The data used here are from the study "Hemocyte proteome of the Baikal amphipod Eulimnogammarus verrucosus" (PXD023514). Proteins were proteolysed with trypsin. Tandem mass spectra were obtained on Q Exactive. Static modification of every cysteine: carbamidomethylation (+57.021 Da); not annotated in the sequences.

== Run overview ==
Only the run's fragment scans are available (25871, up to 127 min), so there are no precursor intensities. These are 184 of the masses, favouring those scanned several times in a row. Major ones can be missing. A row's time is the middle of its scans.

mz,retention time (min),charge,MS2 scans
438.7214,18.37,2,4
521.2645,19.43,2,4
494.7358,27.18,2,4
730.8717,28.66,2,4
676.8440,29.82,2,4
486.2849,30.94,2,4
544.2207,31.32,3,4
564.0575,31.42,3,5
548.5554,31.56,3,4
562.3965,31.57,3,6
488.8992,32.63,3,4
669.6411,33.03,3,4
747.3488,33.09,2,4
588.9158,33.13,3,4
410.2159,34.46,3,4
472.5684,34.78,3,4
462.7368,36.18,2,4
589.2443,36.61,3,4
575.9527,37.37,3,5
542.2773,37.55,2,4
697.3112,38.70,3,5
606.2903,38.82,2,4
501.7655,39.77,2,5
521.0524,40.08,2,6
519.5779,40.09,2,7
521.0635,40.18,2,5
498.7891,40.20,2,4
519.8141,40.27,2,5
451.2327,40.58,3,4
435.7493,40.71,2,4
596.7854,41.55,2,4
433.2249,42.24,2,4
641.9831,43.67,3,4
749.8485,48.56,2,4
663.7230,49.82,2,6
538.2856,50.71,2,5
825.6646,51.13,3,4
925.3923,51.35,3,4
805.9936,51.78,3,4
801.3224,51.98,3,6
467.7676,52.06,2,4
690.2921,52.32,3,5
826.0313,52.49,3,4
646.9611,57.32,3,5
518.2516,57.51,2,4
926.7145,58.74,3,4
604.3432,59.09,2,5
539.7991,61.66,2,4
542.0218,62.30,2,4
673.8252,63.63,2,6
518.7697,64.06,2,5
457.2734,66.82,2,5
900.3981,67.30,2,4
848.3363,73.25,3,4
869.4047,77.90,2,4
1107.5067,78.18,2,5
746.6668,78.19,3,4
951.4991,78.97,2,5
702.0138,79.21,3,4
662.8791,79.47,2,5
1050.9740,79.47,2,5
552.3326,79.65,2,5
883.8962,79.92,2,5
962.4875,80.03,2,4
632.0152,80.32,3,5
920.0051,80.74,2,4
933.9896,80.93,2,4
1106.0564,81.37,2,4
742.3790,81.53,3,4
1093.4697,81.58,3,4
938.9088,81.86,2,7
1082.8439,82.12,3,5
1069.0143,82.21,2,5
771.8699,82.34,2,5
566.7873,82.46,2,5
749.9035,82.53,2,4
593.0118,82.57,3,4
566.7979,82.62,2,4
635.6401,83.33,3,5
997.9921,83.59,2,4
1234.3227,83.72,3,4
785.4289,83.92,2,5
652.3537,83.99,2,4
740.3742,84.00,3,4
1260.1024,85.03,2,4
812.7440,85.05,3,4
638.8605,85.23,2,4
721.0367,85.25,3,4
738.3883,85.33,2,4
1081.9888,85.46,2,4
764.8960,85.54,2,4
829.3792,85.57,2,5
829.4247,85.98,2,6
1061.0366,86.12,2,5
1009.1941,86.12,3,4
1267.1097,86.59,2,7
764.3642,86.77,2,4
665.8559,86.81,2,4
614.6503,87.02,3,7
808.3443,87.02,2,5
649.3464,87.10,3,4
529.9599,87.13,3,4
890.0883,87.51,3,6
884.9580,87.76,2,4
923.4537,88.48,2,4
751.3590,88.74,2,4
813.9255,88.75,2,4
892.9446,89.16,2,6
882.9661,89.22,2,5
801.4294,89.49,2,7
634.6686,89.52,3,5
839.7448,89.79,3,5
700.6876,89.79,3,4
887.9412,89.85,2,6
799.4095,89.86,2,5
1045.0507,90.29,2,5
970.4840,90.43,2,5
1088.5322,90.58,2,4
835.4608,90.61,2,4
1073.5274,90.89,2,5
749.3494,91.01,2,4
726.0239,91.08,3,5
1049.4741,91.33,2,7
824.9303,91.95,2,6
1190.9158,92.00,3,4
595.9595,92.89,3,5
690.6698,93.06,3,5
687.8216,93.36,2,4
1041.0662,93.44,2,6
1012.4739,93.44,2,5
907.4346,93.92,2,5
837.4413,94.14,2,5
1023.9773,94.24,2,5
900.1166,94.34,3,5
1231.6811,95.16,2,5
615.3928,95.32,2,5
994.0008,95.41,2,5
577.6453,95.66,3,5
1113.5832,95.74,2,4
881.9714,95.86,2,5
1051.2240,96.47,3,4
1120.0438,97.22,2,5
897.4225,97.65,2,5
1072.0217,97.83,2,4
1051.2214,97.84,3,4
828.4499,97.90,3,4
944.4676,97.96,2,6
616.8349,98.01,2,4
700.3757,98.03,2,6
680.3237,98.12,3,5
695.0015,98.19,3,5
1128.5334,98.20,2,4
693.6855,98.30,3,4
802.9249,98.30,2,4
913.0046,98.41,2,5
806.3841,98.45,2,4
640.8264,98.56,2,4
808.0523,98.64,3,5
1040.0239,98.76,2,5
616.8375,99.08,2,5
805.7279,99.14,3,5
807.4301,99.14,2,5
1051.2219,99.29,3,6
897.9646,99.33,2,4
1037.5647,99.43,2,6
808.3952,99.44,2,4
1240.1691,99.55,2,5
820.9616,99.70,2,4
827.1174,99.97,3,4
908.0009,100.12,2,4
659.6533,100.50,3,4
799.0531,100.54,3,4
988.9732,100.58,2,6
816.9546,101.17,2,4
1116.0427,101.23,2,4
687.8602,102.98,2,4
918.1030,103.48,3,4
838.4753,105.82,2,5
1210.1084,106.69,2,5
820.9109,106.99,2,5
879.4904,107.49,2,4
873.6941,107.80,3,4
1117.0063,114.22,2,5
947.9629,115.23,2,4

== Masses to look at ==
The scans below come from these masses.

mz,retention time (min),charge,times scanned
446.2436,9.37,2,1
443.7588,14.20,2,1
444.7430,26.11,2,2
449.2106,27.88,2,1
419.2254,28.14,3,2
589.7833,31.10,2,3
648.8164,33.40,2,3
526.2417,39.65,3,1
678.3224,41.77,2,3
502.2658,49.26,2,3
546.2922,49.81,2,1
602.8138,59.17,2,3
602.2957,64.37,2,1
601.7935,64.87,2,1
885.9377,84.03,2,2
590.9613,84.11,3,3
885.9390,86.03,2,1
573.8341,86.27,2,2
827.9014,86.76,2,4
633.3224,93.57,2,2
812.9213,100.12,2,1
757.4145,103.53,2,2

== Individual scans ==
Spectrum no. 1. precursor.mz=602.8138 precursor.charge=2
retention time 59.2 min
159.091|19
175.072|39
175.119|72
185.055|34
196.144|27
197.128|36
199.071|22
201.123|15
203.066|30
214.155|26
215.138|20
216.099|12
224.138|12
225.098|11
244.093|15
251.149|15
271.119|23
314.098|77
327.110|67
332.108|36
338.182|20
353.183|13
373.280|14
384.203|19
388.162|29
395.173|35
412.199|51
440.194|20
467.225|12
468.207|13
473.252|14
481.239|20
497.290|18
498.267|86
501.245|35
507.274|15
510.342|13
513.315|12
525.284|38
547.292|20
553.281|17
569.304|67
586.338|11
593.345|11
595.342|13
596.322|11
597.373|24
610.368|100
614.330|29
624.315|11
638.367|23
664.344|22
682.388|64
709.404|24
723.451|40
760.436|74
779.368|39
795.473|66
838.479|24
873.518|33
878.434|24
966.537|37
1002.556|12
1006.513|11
Shortlist:
1. DSEIYSHLLK	0.99
Fragment assignments:
* 314.098 = b3-H2O
* 760.436 = y6
* 175.072 = a2
* 332.108 = b3
* 501.245 = int IYSH
* 185.055 = b2-H2O
* 873.518 = y7
* 203.066 = b2
* 388.162 = int YSH
* 597.373 = y5
* 338.182 = int SHL
* 373.280 = y3
* 510.342 = y4
* 1002.556 = y8

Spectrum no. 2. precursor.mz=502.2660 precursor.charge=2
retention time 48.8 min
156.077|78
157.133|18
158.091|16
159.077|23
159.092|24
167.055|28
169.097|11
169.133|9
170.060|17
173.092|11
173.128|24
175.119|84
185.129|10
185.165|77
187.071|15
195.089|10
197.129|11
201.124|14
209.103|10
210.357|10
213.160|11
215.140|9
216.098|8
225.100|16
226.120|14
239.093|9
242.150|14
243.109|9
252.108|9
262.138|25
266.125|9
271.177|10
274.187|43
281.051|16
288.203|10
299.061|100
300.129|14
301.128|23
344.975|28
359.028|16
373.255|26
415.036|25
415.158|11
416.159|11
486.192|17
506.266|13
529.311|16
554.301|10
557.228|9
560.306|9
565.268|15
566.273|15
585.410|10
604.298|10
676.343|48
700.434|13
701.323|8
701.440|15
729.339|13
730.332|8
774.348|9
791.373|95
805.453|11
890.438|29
Shortlist:
1. IVDGMDVVR	0.99
Fragment assignments:
* 791.373 = y7
* 175.119 = y1
* 185.165 = a2
* 676.343 = y6
* 274.187 = y2
* 890.438 = y8
* 373.255 = y3
* 158.091 = y1-NH3
* 213.160 = b2
* 774.348 = y7-NH3

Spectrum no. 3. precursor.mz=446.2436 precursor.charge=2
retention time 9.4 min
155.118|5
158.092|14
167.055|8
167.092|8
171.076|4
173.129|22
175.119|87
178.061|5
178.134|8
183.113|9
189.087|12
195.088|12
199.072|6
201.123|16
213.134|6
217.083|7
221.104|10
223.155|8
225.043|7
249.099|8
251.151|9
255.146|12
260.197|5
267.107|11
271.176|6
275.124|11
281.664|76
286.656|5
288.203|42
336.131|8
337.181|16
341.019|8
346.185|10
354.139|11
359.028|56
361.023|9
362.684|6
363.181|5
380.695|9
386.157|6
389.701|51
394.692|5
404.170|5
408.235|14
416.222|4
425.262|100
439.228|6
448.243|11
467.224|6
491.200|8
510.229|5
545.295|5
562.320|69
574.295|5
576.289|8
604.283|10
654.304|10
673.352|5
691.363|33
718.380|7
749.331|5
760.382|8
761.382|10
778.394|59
Shortlist:
1. LSEHHIR	0.99
Fragment assignments:
* 425.262 = y3
* 175.119 = y1
* 281.664 = y4++
* 562.320 = y4
* 778.394 = y6
* 389.701 = y6++
* 288.203 = y2
* 691.363 = y5
* 173.129 = a2
* 201.123 = b2
* 337.181 = y5-H2O++
* 408.235 = y3-NH3
* 158.092 = y1-NH3
* 189.087 = int SE-CO
* 275.124 = int HH
* 354.139 = int SEH
* 267.107 = int EH
* 604.283 = b5
* 346.185 = y5++
* 251.151 = int HI
* 380.695 = y6-H2O++
* 183.113 = b2-H2O
* 576.289 = a5
* 249.099 = int EH-H2O
* 760.382 = y6-H2O
* 491.200 = int SEHH
* 336.131 = int SEH-H2O
* 223.155 = int HI-CO
* 217.083 = int SE
* 439.228 = a4
* 467.224 = b4
* 271.176 = y2-NH3
* 199.072 = int SE-H2O
* 386.157 = int EHH-H2O
* 673.352 = y5-H2O
* 404.170 = int EHH
* 545.295 = y4-NH3

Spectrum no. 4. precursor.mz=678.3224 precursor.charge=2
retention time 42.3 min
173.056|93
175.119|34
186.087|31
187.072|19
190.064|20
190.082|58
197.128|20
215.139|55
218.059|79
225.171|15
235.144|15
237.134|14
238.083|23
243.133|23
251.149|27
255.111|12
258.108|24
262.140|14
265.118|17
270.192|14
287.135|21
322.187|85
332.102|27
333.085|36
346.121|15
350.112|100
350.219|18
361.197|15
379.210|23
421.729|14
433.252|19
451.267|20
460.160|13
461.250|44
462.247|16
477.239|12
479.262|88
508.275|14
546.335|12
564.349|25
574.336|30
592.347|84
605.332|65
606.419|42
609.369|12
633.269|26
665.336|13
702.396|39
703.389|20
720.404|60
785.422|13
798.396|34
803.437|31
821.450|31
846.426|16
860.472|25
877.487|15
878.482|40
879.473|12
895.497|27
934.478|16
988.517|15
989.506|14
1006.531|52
Shortlist:
1. EIVHLQTGQCGN	0.99
Fragment assignments:
* 350.112 = y3
* 173.056 = y2-NH3
* 479.262 = b4
* 592.347 = b5
* 218.059 = int CG
* 720.404 = b6
* 190.082 = y2
* 215.139 = a2
* 1006.531 = b9
* 461.250 = b4-H2O
* 702.396 = b6-H2O
* 333.085 = y3-NH3
* 186.087 = int GQ
* 803.437 = b7-H2O
* 821.450 = b7
* 574.336 = b5-H2O
* 332.102 = y3-H2O
* 251.149 = int HL
* 564.349 = a5
* 379.210 = int HLQ
* 243.133 = b2
* 287.135 = int QTG
* 451.267 = a4
* 190.064 = int CG-CO
* 350.219 = int IVH
* 988.517 = b9-H2O
* 346.121 = int GQC
* 237.134 = int VH
* 989.506 = b9-NH3
* 460.160 = y4-H2O

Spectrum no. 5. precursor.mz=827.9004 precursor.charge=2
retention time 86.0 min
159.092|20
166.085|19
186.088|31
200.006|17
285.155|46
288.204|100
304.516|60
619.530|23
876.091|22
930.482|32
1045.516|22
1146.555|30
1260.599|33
Shortlist:
1. GAGVALGM(+15.99)FNTDESIR with an M+1 precursor	0.45
Fragment assignments:
* 288.204 = y2
* 285.155 = b4
* 186.088 = b3

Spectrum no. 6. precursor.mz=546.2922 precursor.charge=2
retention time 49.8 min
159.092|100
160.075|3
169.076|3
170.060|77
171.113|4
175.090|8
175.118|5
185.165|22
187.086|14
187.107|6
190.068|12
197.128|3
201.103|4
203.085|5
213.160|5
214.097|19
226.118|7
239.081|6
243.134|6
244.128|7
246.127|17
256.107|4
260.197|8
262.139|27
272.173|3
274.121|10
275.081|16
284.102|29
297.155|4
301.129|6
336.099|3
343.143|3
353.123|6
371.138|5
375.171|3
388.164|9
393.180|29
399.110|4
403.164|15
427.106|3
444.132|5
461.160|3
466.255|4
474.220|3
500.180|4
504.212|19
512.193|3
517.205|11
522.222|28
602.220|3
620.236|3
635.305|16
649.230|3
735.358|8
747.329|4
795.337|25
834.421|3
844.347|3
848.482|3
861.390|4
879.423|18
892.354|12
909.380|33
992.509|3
Shortlist:
1. VLGSCSDILK	0.90
Fragment assignments:
* 185.165 = a2
* 879.423 = y8
* 260.197 = y2
* 213.160 = b2
* 992.509 = y9

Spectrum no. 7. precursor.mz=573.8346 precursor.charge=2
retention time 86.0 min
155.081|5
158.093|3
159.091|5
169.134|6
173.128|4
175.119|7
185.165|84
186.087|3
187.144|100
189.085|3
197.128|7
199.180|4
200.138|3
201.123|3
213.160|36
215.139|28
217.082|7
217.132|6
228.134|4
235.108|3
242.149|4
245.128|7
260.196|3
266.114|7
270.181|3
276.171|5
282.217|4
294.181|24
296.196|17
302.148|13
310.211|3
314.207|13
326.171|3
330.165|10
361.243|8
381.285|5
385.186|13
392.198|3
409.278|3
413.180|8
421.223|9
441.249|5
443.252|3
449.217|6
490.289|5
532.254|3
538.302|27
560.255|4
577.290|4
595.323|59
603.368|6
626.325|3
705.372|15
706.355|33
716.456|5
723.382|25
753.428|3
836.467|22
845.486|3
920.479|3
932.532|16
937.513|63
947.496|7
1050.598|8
Shortlist:
1. TLSELIETIK	0.99
Fragment assignments:
* 187.144 = a2
* 215.139 = b2
* 932.532 = y8
* 330.165 = int LSE
* 361.243 = y3
* 197.128 = b2-H2O
* 603.368 = y5
* 490.289 = y4
* 716.456 = y6
* 845.486 = y7
* 443.252 = int LSEL
* 260.196 = y2

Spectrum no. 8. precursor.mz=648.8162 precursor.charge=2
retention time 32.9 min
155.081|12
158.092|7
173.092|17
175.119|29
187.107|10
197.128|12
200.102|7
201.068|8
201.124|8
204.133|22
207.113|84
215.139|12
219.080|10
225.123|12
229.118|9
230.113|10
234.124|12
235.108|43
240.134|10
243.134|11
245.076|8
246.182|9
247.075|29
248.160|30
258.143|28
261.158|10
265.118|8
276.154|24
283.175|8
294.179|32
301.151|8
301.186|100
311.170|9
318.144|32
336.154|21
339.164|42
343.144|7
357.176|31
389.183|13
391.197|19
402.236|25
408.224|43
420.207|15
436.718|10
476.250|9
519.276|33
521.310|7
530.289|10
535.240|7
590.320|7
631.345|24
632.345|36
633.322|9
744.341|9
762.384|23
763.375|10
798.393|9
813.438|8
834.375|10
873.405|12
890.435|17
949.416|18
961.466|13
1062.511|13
Shortlist:
1. AYTAQMTQTPGK	0.99
Fragment assignments:
* 301.186 = y3
* 207.113 = a2
* 235.108 = b2
* 318.144 = b3-H2O
* 402.236 = y4
* 631.345 = y6
* 762.384 = y7
* 204.133 = y2
* 336.154 = b3
* 890.435 = y8
* 173.092 = int TA
* 1062.511 = y10
* 961.466 = y9
* 389.183 = b4-H2O
* 873.405 = y8-NH3
* 155.081 = int PG
* 230.113 = int TQ
* 187.107 = y2-NH3
* 530.289 = y5
* 436.718 = y8-H2O++
* 283.175 = y3-H2O
* 301.151 = int TAQ
* 265.118 = int YT
* 535.240 = b5
* 200.102 = int AQ

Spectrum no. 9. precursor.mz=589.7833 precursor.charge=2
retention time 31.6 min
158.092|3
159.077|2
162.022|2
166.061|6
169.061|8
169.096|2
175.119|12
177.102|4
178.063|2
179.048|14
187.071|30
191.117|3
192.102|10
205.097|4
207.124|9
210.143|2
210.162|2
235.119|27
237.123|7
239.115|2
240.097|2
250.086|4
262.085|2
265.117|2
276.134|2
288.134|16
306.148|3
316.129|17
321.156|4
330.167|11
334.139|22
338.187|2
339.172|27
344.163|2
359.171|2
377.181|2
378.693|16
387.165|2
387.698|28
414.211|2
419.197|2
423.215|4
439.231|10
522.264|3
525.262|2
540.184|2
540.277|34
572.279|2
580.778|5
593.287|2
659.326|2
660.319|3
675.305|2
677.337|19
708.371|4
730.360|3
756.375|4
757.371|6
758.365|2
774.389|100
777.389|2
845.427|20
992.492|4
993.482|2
Shortlist:
1. EGFAPHTTYR	0.99
Fragment assignments:
* 774.389 = y6
* 540.277 = y4
* 187.071 = b2
* 387.698 = y6++
* 339.172 = y5++
* 235.119 = int PH
* 334.139 = b3
* 845.427 = y7
* 677.337 = y5
* 316.129 = b3-H2O
* 378.693 = y6-H2O++
* 175.119 = y1
* 330.167 = y5-H2O++
* 439.231 = y3
* 207.124 = int PH-CO
* 169.061 = b2-H2O
* 237.123 = int TY-CO
* 580.778 = precursor-H2O++
* 205.097 = int GF
* 756.375 = y6-H2O
* 992.492 = y8
* 177.102 = int GF-CO
* 321.156 = y2-NH3
* 423.215 = y7++
* 306.148 = a3
* 522.264 = y4-H2O
* 158.092 = y1-NH3
* 239.115 = int HT
* 659.326 = y5-H2O
* 387.165 = b4-H2O
* 159.077 = a2
* 525.262 = y9++
* 265.117 = int TY
* 414.211 = y7-H2O++
* 276.134 = int GFA
* 169.096 = int AP

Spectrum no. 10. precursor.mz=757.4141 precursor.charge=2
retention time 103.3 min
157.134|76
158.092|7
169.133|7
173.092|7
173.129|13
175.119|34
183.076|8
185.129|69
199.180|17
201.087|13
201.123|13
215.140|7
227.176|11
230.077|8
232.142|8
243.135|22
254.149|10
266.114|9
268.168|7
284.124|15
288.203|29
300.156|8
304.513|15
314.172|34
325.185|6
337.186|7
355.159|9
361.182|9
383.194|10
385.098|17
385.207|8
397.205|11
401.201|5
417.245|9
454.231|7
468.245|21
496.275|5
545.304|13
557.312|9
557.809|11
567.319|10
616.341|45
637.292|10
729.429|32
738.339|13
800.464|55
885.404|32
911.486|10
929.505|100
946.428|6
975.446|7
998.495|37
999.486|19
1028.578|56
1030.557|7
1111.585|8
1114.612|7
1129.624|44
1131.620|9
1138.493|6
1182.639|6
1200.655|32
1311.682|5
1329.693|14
Shortlist:
1. ALEATVEAIAQEIR	0.99
Fragment assignments:
* 929.505 = y8
* 157.134 = a2
* 185.129 = b2
* 1028.578 = y9
* 800.464 = y7
* 616.341 = y5
* 1129.624 = y10
* 175.119 = y1
* 314.172 = b3
* 729.429 = y6
* 1200.655 = y11
* 288.203 = y2
* 243.135 = int LE
* 468.245 = b5-H2O
* 1329.693 = y12
* 201.087 = int EA
* 201.123 = int TV
* 545.304 = y4
* 173.129 = int TV-CO
* 567.319 = b6-H2O
* 911.486 = y8-H2O
* 417.245 = y3
* 385.207 = b4
* 183.076 = int EA-H2O
* 300.156 = int VEA
* 173.092 = int AT
* 215.140 = int LE-CO
* 158.092 = y1-NH3
* 1182.639 = y11-H2O
* 401.201 = int EATV
* 1311.682 = y12-H2O

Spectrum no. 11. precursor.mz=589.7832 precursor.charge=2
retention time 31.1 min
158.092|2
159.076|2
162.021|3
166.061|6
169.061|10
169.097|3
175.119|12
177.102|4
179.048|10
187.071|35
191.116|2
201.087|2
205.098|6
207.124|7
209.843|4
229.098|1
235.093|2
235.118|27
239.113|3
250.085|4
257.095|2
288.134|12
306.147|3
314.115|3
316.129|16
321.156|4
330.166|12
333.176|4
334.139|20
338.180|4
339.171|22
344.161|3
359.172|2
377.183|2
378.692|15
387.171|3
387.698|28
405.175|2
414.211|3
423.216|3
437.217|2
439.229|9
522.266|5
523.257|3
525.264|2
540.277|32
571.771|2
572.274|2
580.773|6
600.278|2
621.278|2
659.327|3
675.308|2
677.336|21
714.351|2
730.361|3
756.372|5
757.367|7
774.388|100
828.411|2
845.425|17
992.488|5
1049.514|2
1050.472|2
The same precursor as scan 9. Recurring here: that scan's y5, y5++, y6, y6++, y7, y7++, y8 and y9++.
Shortlist:
1. EGFAPHTTYR	0.99
Fragment assignments:
* 774.388 = y6
* 187.071 = b2
* 540.277 = y4
* 387.698 = y6++
* 235.118 = int PH
* 339.171 = y5++
* 677.336 = y5
* 334.139 = b3
* 845.425 = y7
* 316.129 = b3-H2O
* 378.692 = y6-H2O++
* 175.119 = y1
* 330.166 = y5-H2O++
* 169.061 = b2-H2O
* 439.229 = y3
* 207.124 = int PH-CO
* 757.367 = y6-NH3
* 580.773 = precursor-H2O++
* 205.098 = int GF
* 522.266 = y4-H2O
* 756.372 = y6-H2O
* 992.488 = y8
* 321.156 = y2-NH3
* 177.102 = int GF-CO
* 338.180 = y2
* 659.327 = y5-H2O
* 306.147 = a3
* 423.216 = y7++
* 169.097 = int AP
* 239.113 = int HT
* 414.211 = y7-H2O++
* 159.076 = a2
* 158.092 = y1-NH3
* 600.278 = int PHTTY
* 405.175 = b4
* 621.278 = b6-H2O
* 1049.514 = y9
* 437.217 = int PHTT
* 525.264 = y9++
* 377.183 = a4

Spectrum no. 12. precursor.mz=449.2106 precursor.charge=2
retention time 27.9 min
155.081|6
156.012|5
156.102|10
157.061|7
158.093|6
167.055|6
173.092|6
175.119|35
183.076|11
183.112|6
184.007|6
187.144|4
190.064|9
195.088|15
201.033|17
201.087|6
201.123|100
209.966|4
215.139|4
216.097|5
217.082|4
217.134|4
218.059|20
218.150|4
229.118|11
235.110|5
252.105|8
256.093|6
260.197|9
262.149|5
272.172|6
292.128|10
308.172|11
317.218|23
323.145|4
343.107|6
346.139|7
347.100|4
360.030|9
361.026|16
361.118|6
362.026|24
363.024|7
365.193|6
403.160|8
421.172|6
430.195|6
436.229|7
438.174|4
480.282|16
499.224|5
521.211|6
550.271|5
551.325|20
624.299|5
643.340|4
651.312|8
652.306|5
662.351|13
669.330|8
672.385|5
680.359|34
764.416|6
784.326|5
Shortlist:
1. GCEAYGLK	0.98
Fragment assignments:
* 680.359 = y6
* 317.218 = y3
* 551.325 = y5
* 218.059 = b2
* 480.282 = y4
* 662.351 = y6-H2O
* 292.128 = int AYG
* 260.197 = y2
* 190.064 = a2
* 421.172 = int EAYG
* 343.107 = int CEA-H2O
* 361.118 = int CEA
* 347.100 = b3

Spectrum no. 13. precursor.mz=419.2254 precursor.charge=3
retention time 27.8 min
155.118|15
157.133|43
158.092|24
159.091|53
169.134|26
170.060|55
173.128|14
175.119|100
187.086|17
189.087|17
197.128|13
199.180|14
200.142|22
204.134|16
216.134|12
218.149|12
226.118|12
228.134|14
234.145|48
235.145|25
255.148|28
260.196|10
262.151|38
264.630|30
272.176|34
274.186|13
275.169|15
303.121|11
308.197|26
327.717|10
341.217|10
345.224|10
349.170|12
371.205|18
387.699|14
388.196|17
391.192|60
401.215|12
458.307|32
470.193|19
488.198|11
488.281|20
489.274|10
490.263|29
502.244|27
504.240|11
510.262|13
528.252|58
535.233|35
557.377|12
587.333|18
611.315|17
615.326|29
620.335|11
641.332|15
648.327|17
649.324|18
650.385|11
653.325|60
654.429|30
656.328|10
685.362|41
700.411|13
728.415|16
Shortlist:
1. VRDMIIHESR	0.99
Fragment assignments:
* 175.119 = y1
* 391.192 = y3
* 528.252 = y4
* 262.151 = y2
* 264.630 = y4++
* 615.326 = b5
* 502.244 = b4
* 158.092 = y1-NH3
* 587.333 = a5
* 371.205 = b3
* 728.415 = b6
* 641.332 = y5

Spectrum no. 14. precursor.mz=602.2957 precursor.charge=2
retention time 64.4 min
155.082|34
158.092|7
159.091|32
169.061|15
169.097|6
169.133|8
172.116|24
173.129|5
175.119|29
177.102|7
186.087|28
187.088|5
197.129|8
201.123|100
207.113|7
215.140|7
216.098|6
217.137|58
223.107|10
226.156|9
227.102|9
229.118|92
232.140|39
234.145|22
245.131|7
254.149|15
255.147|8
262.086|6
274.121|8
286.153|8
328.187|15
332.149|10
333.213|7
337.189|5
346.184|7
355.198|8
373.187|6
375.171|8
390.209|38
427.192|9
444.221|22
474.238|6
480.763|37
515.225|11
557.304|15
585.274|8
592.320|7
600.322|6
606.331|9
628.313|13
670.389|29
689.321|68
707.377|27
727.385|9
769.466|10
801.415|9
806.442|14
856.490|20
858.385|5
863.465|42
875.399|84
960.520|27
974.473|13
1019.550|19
Shortlist:
1. DLVWSPDSQR with an M+1 precursor	0.99
Fragment assignments:
* 201.123 = a2
* 229.118 = b2
* 875.399 = y7
* 689.321 = y6
* 390.209 = y3
* 159.091 = imm. W
* 175.119 = y1
* 328.187 = b3
* 974.473 = y8
* 286.153 = y2-NH3
* 274.121 = int WS
* 158.092 = y1-NH3
* 373.187 = y3-NH3
* 216.098 = int SQ

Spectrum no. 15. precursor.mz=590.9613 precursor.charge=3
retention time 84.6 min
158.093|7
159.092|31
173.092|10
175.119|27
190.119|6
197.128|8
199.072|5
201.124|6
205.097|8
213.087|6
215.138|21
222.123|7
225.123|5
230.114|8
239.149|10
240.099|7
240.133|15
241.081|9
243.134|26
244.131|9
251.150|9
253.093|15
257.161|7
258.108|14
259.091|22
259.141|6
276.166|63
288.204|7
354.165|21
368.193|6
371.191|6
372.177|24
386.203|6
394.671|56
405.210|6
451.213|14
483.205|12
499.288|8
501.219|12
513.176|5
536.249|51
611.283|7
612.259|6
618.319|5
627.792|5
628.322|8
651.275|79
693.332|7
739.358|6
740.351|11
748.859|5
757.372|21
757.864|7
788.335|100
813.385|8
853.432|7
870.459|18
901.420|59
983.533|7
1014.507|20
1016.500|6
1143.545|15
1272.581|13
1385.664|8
Shortlist:
1. KQELEEILHDMETR	0.99
Fragment assignments:
* 788.335 = y6
* 651.275 = y5
* 276.166 = y2
* 901.420 = y7
* 394.671 = y6++
* 536.249 = y4
* 175.119 = y1
* 243.134 = int EL
* 372.177 = int ELE
* 259.091 = int EE
* 354.165 = int ELE-H2O
* 215.138 = int EL-CO
* 757.372 = b6
* 1014.507 = y8
* 870.459 = b7
* 1143.545 = y9
* 240.133 = b2-NH3
* 253.093 = int HD
* 258.108 = int QE
* 451.213 = y7++
* 1272.581 = y10
* 501.219 = int ELEE
* 740.351 = b6-NH3
* 239.149 = b2-H2O
* 241.081 = int EE-H2O
* 251.150 = int LH
* 1385.664 = y11
* 230.114 = int QE-CO
* 499.288 = b4
* 757.864 = y12++
* 983.533 = b8
* 240.099 = int QE-H2O
* 257.161 = b2
* 158.093 = y1-NH3
* 853.432 = b7-NH3
* 386.203 = b3
* 259.141 = y2-NH3
* 368.193 = b3-H2O
* 739.358 = b6-H2O
* 405.210 = y3
* 371.191 = int QEL
* 513.176 = int HDME
* 225.123 = int EL-H2O
* 748.859 = y12-H2O++
* 627.792 = y10-H2O++
* 618.319 = b10++

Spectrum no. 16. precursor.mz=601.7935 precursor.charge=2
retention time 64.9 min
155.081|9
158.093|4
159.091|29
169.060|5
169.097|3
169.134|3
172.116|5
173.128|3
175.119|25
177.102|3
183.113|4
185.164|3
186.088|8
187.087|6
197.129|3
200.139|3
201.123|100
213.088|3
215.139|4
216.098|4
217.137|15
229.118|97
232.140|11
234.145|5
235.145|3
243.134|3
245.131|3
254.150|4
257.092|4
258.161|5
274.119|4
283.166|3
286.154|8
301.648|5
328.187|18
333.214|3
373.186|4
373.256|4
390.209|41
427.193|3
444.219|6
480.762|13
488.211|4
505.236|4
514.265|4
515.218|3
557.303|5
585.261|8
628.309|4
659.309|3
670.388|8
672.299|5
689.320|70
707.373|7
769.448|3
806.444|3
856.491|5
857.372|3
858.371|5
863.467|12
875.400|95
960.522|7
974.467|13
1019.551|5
Shortlist:
1. DLVWSPDSQR	0.99
Fragment assignments:
* 201.123 = a2
* 229.118 = b2
* 875.400 = y7
* 689.320 = y6
* 390.209 = y3
* 159.091 = imm. W
* 175.119 = y1
* 328.187 = b3
* 974.467 = y8
* 585.261 = y5-NH3
* 286.154 = y2-NH3
* 301.648 = y5++
* 858.371 = y7-NH3
* 672.299 = y6-NH3
* 505.236 = y4
* 274.119 = int WS
* 488.211 = y4-NH3
* 216.098 = int SQ
* 373.186 = y3-NH3
* 158.093 = y1-NH3
* 514.265 = b4
* 213.088 = int PD

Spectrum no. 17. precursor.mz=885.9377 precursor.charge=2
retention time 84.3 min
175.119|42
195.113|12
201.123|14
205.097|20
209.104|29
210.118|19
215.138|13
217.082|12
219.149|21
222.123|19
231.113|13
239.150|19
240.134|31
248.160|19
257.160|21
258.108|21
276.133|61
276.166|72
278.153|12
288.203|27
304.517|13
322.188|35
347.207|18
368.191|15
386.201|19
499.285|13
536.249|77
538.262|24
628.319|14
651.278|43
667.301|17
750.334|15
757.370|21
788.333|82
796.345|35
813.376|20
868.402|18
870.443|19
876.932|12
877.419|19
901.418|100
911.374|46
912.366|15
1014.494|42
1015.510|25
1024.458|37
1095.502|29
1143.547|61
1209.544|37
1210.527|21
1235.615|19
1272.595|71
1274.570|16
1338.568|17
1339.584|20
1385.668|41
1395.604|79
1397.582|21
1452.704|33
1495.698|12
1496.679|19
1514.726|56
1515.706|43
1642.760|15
Same neutral mass as scan 15, in a different charge state and at about the same time. Shared peaks include that scan's y4, y5, y6, y7, y8, y9, y10 and y11.
Shortlist:
1. KQELEEILHDMETR	0.99
Fragment assignments:
* 901.418 = y7
* 788.333 = y6
* 536.249 = y4
* 276.166 = y2
* 1272.595 = y10
* 1143.547 = y9
* 1514.726 = y12
* 651.278 = y5
* 175.119 = y1
* 1014.494 = y8
* 1385.668 = y11
* 240.134 = b2-NH3
* 258.108 = int QE
* 757.370 = b6
* 257.160 = b2
* 813.376 = y13-NH3++
* 1235.615 = b10
* 870.443 = b7
* 1496.679 = y12-H2O
* 239.150 = b2-H2O
* 386.201 = b3
* 877.419 = precursor-NH3++
* 368.191 = b3-H2O
* 1642.760 = y13
* 628.319 = b5
* 499.285 = b4
* 1495.698 = b12
* 876.932 = precursor-H2O++

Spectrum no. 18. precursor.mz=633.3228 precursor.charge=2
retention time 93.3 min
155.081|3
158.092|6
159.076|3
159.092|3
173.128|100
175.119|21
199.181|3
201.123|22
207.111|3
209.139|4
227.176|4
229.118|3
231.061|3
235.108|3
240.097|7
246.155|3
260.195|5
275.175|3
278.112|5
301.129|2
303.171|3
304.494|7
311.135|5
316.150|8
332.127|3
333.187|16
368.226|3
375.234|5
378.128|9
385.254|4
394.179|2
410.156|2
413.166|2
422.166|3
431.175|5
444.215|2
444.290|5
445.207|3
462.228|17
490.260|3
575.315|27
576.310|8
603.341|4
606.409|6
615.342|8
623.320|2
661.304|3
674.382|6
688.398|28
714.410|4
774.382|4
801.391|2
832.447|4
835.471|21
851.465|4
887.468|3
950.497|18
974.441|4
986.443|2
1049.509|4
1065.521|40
Shortlist:
1. SLDDFLLESAR	0.99
Fragment assignments:
* 173.128 = a2
* 1065.521 = y9
* 688.398 = y6
* 575.315 = y5
* 201.123 = b2
* 175.119 = y1
* 835.471 = y7
* 950.497 = y8
* 462.228 = y4
* 333.187 = y3
* 378.128 = int DDF
* 316.150 = b3
* 158.092 = y1-NH3
* 431.175 = b4
* 227.176 = int LL
* 229.118 = int LD
* 246.155 = y2
* 445.207 = y4-NH3
* 159.076 = int SA
* 231.061 = int DD
* 199.181 = int LL-CO
* 444.215 = y4-H2O
* 413.166 = b4-H2O

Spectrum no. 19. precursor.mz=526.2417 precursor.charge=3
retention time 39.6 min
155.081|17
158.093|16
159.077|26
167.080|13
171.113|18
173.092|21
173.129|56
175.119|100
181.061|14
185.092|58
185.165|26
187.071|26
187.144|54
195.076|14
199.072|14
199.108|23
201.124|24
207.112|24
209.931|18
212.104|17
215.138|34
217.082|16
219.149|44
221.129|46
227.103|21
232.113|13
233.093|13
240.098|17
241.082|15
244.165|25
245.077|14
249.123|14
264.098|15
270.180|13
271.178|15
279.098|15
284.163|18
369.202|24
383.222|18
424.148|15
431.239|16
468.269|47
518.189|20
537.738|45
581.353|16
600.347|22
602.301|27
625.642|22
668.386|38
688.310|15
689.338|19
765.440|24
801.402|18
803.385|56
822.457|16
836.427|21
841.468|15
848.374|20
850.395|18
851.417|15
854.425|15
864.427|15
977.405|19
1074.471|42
Shortlist:
1. ADTLTPEECQHFK with an M+1 precursor	0.70
Fragment assignments:
* 537.738 = y8++
* 1074.471 = y8
* 159.077 = a2
* 187.071 = b2
* 848.374 = y6
* 977.405 = y7
* 431.239 = y3

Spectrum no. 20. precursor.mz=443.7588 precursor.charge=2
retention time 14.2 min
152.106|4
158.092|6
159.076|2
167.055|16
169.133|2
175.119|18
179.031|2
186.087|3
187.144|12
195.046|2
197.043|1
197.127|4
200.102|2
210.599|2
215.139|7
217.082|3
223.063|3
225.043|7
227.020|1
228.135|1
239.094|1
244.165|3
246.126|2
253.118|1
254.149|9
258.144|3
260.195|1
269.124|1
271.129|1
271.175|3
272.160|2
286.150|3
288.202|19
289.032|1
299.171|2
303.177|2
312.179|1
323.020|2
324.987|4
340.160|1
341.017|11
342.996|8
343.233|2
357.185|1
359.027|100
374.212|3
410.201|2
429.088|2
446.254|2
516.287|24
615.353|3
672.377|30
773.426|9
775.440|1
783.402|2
Shortlist:
1. ITGVNNLR	0.90
Fragment assignments:
* 672.377 = y6
* 516.287 = y4
* 288.202 = y2
* 175.119 = y1
* 187.144 = a2
* 773.426 = y7
* 254.149 = b3-H2O
* 215.139 = b2
* 158.092 = y1-NH3
* 197.127 = b2-H2O
* 615.353 = y5
* 271.175 = y2-NH3
* 244.165 = a3
* 258.144 = int TGV
* 272.160 = b3
* 159.076 = int TG
* 228.135 = int NL

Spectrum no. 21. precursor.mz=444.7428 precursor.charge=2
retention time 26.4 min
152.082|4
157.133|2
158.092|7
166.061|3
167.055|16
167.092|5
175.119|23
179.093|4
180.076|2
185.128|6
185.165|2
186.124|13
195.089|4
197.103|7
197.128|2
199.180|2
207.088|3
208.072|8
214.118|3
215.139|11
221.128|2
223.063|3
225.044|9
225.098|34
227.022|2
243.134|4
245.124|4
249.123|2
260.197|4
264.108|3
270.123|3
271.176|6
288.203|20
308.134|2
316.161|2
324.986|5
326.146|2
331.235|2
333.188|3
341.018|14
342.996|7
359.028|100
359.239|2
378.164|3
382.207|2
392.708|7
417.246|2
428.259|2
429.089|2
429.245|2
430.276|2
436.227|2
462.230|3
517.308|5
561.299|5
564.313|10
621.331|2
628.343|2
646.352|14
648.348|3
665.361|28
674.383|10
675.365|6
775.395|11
Shortlist:
1. IEESAALR	0.99
Fragment assignments:
* 175.119 = y1
* 288.203 = y2
* 646.352 = y6
* 215.139 = a2
* 775.395 = y7
* 158.092 = y1-NH3
* 271.176 = y2-NH3
* 517.308 = y5
* 243.134 = b2
* 359.239 = y3
* 430.276 = y4
* 436.227 = precursor-NH3++
* 628.343 = y6-H2O

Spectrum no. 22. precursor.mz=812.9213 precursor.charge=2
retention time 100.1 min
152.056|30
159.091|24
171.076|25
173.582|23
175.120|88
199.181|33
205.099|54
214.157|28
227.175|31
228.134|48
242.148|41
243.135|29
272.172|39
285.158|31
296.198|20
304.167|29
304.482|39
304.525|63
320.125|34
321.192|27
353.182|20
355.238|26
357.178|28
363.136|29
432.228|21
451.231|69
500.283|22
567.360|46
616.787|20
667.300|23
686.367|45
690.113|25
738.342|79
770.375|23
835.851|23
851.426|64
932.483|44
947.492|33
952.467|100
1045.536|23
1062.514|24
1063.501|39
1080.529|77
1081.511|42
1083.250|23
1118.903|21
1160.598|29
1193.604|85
Shortlist:
1. FGVQLQTIATDFER	0.99
Fragment assignments:
* 952.467 = y8
* 175.120 = y1
* 1193.604 = y10
* 738.342 = y6
* 1080.529 = y9
* 451.231 = y3
* 851.426 = y7
* 205.099 = b2
* 228.134 = int VQ
* 242.148 = int QL
* 1063.501 = y9-NH3
* 285.158 = int GVQ
* 304.167 = b3
* 214.157 = int QL-CO
* 1062.514 = y9-H2O
* 667.300 = y5
* 432.228 = b4

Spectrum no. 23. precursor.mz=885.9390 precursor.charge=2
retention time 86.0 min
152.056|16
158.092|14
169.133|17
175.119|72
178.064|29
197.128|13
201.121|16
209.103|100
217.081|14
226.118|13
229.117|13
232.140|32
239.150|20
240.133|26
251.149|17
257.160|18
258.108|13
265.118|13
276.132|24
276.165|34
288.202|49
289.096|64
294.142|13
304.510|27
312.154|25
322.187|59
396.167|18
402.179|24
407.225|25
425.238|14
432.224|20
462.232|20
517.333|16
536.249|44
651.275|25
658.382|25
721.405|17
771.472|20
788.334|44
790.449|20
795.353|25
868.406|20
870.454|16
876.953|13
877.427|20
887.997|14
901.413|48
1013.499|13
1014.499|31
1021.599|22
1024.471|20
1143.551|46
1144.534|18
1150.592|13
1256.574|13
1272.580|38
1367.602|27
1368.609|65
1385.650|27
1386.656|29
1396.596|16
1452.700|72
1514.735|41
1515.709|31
Same neutral mass as scan 15, at another charge. The peaks in common include that scan's y2, y4, y5, y6, y7, y8, y9 and y10.
Shortlist:
1. KQELEEILHDMETR	0.99
Fragment assignments:
* 175.119 = y1
* 901.413 = y7
* 1143.551 = y9
* 536.249 = y4
* 788.334 = y6
* 1272.580 = y10
* 276.165 = y2
* 1014.499 = y8
* 240.133 = b2-NH3
* 651.275 = y5
* 239.150 = b2-H2O
* 877.427 = precursor-NH3++
* 257.160 = b2
* 870.454 = b7
* 158.092 = y1-NH3

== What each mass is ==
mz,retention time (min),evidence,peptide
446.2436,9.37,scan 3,LSEHHIR
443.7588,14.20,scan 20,ITGVNNLR
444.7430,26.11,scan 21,IEESAALR
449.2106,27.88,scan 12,GCEAYGLK
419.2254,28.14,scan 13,VRDMIIHESR
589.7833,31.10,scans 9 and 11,EGFAPHTTYR
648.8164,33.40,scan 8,AYTAQMTQTPGK
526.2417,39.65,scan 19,ADTLTPEECQHFK with an M+1 precursor (uncertain)
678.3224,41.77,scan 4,EIVHLQTGQCGN
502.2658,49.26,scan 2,IVDGMDVVR
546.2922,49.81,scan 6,VLGSCSDILK
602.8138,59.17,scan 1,DSEIYSHLLK
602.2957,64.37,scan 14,DLVWSPDSQR with an M+1 precursor
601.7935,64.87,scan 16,DLVWSPDSQR
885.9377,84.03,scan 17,KQELEEILHDMETR
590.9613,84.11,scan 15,KQELEEILHDMETR
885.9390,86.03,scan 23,KQELEEILHDMETR
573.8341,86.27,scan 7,TLSELIETIK
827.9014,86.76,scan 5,GAGVALGM(+15.99)FNTDESIR with an M+1 precursor (only a guess)
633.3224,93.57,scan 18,SLDDFLLESAR
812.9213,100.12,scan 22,FGVQLQTIATDFER
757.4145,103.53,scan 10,ALEATVEAIAQEIR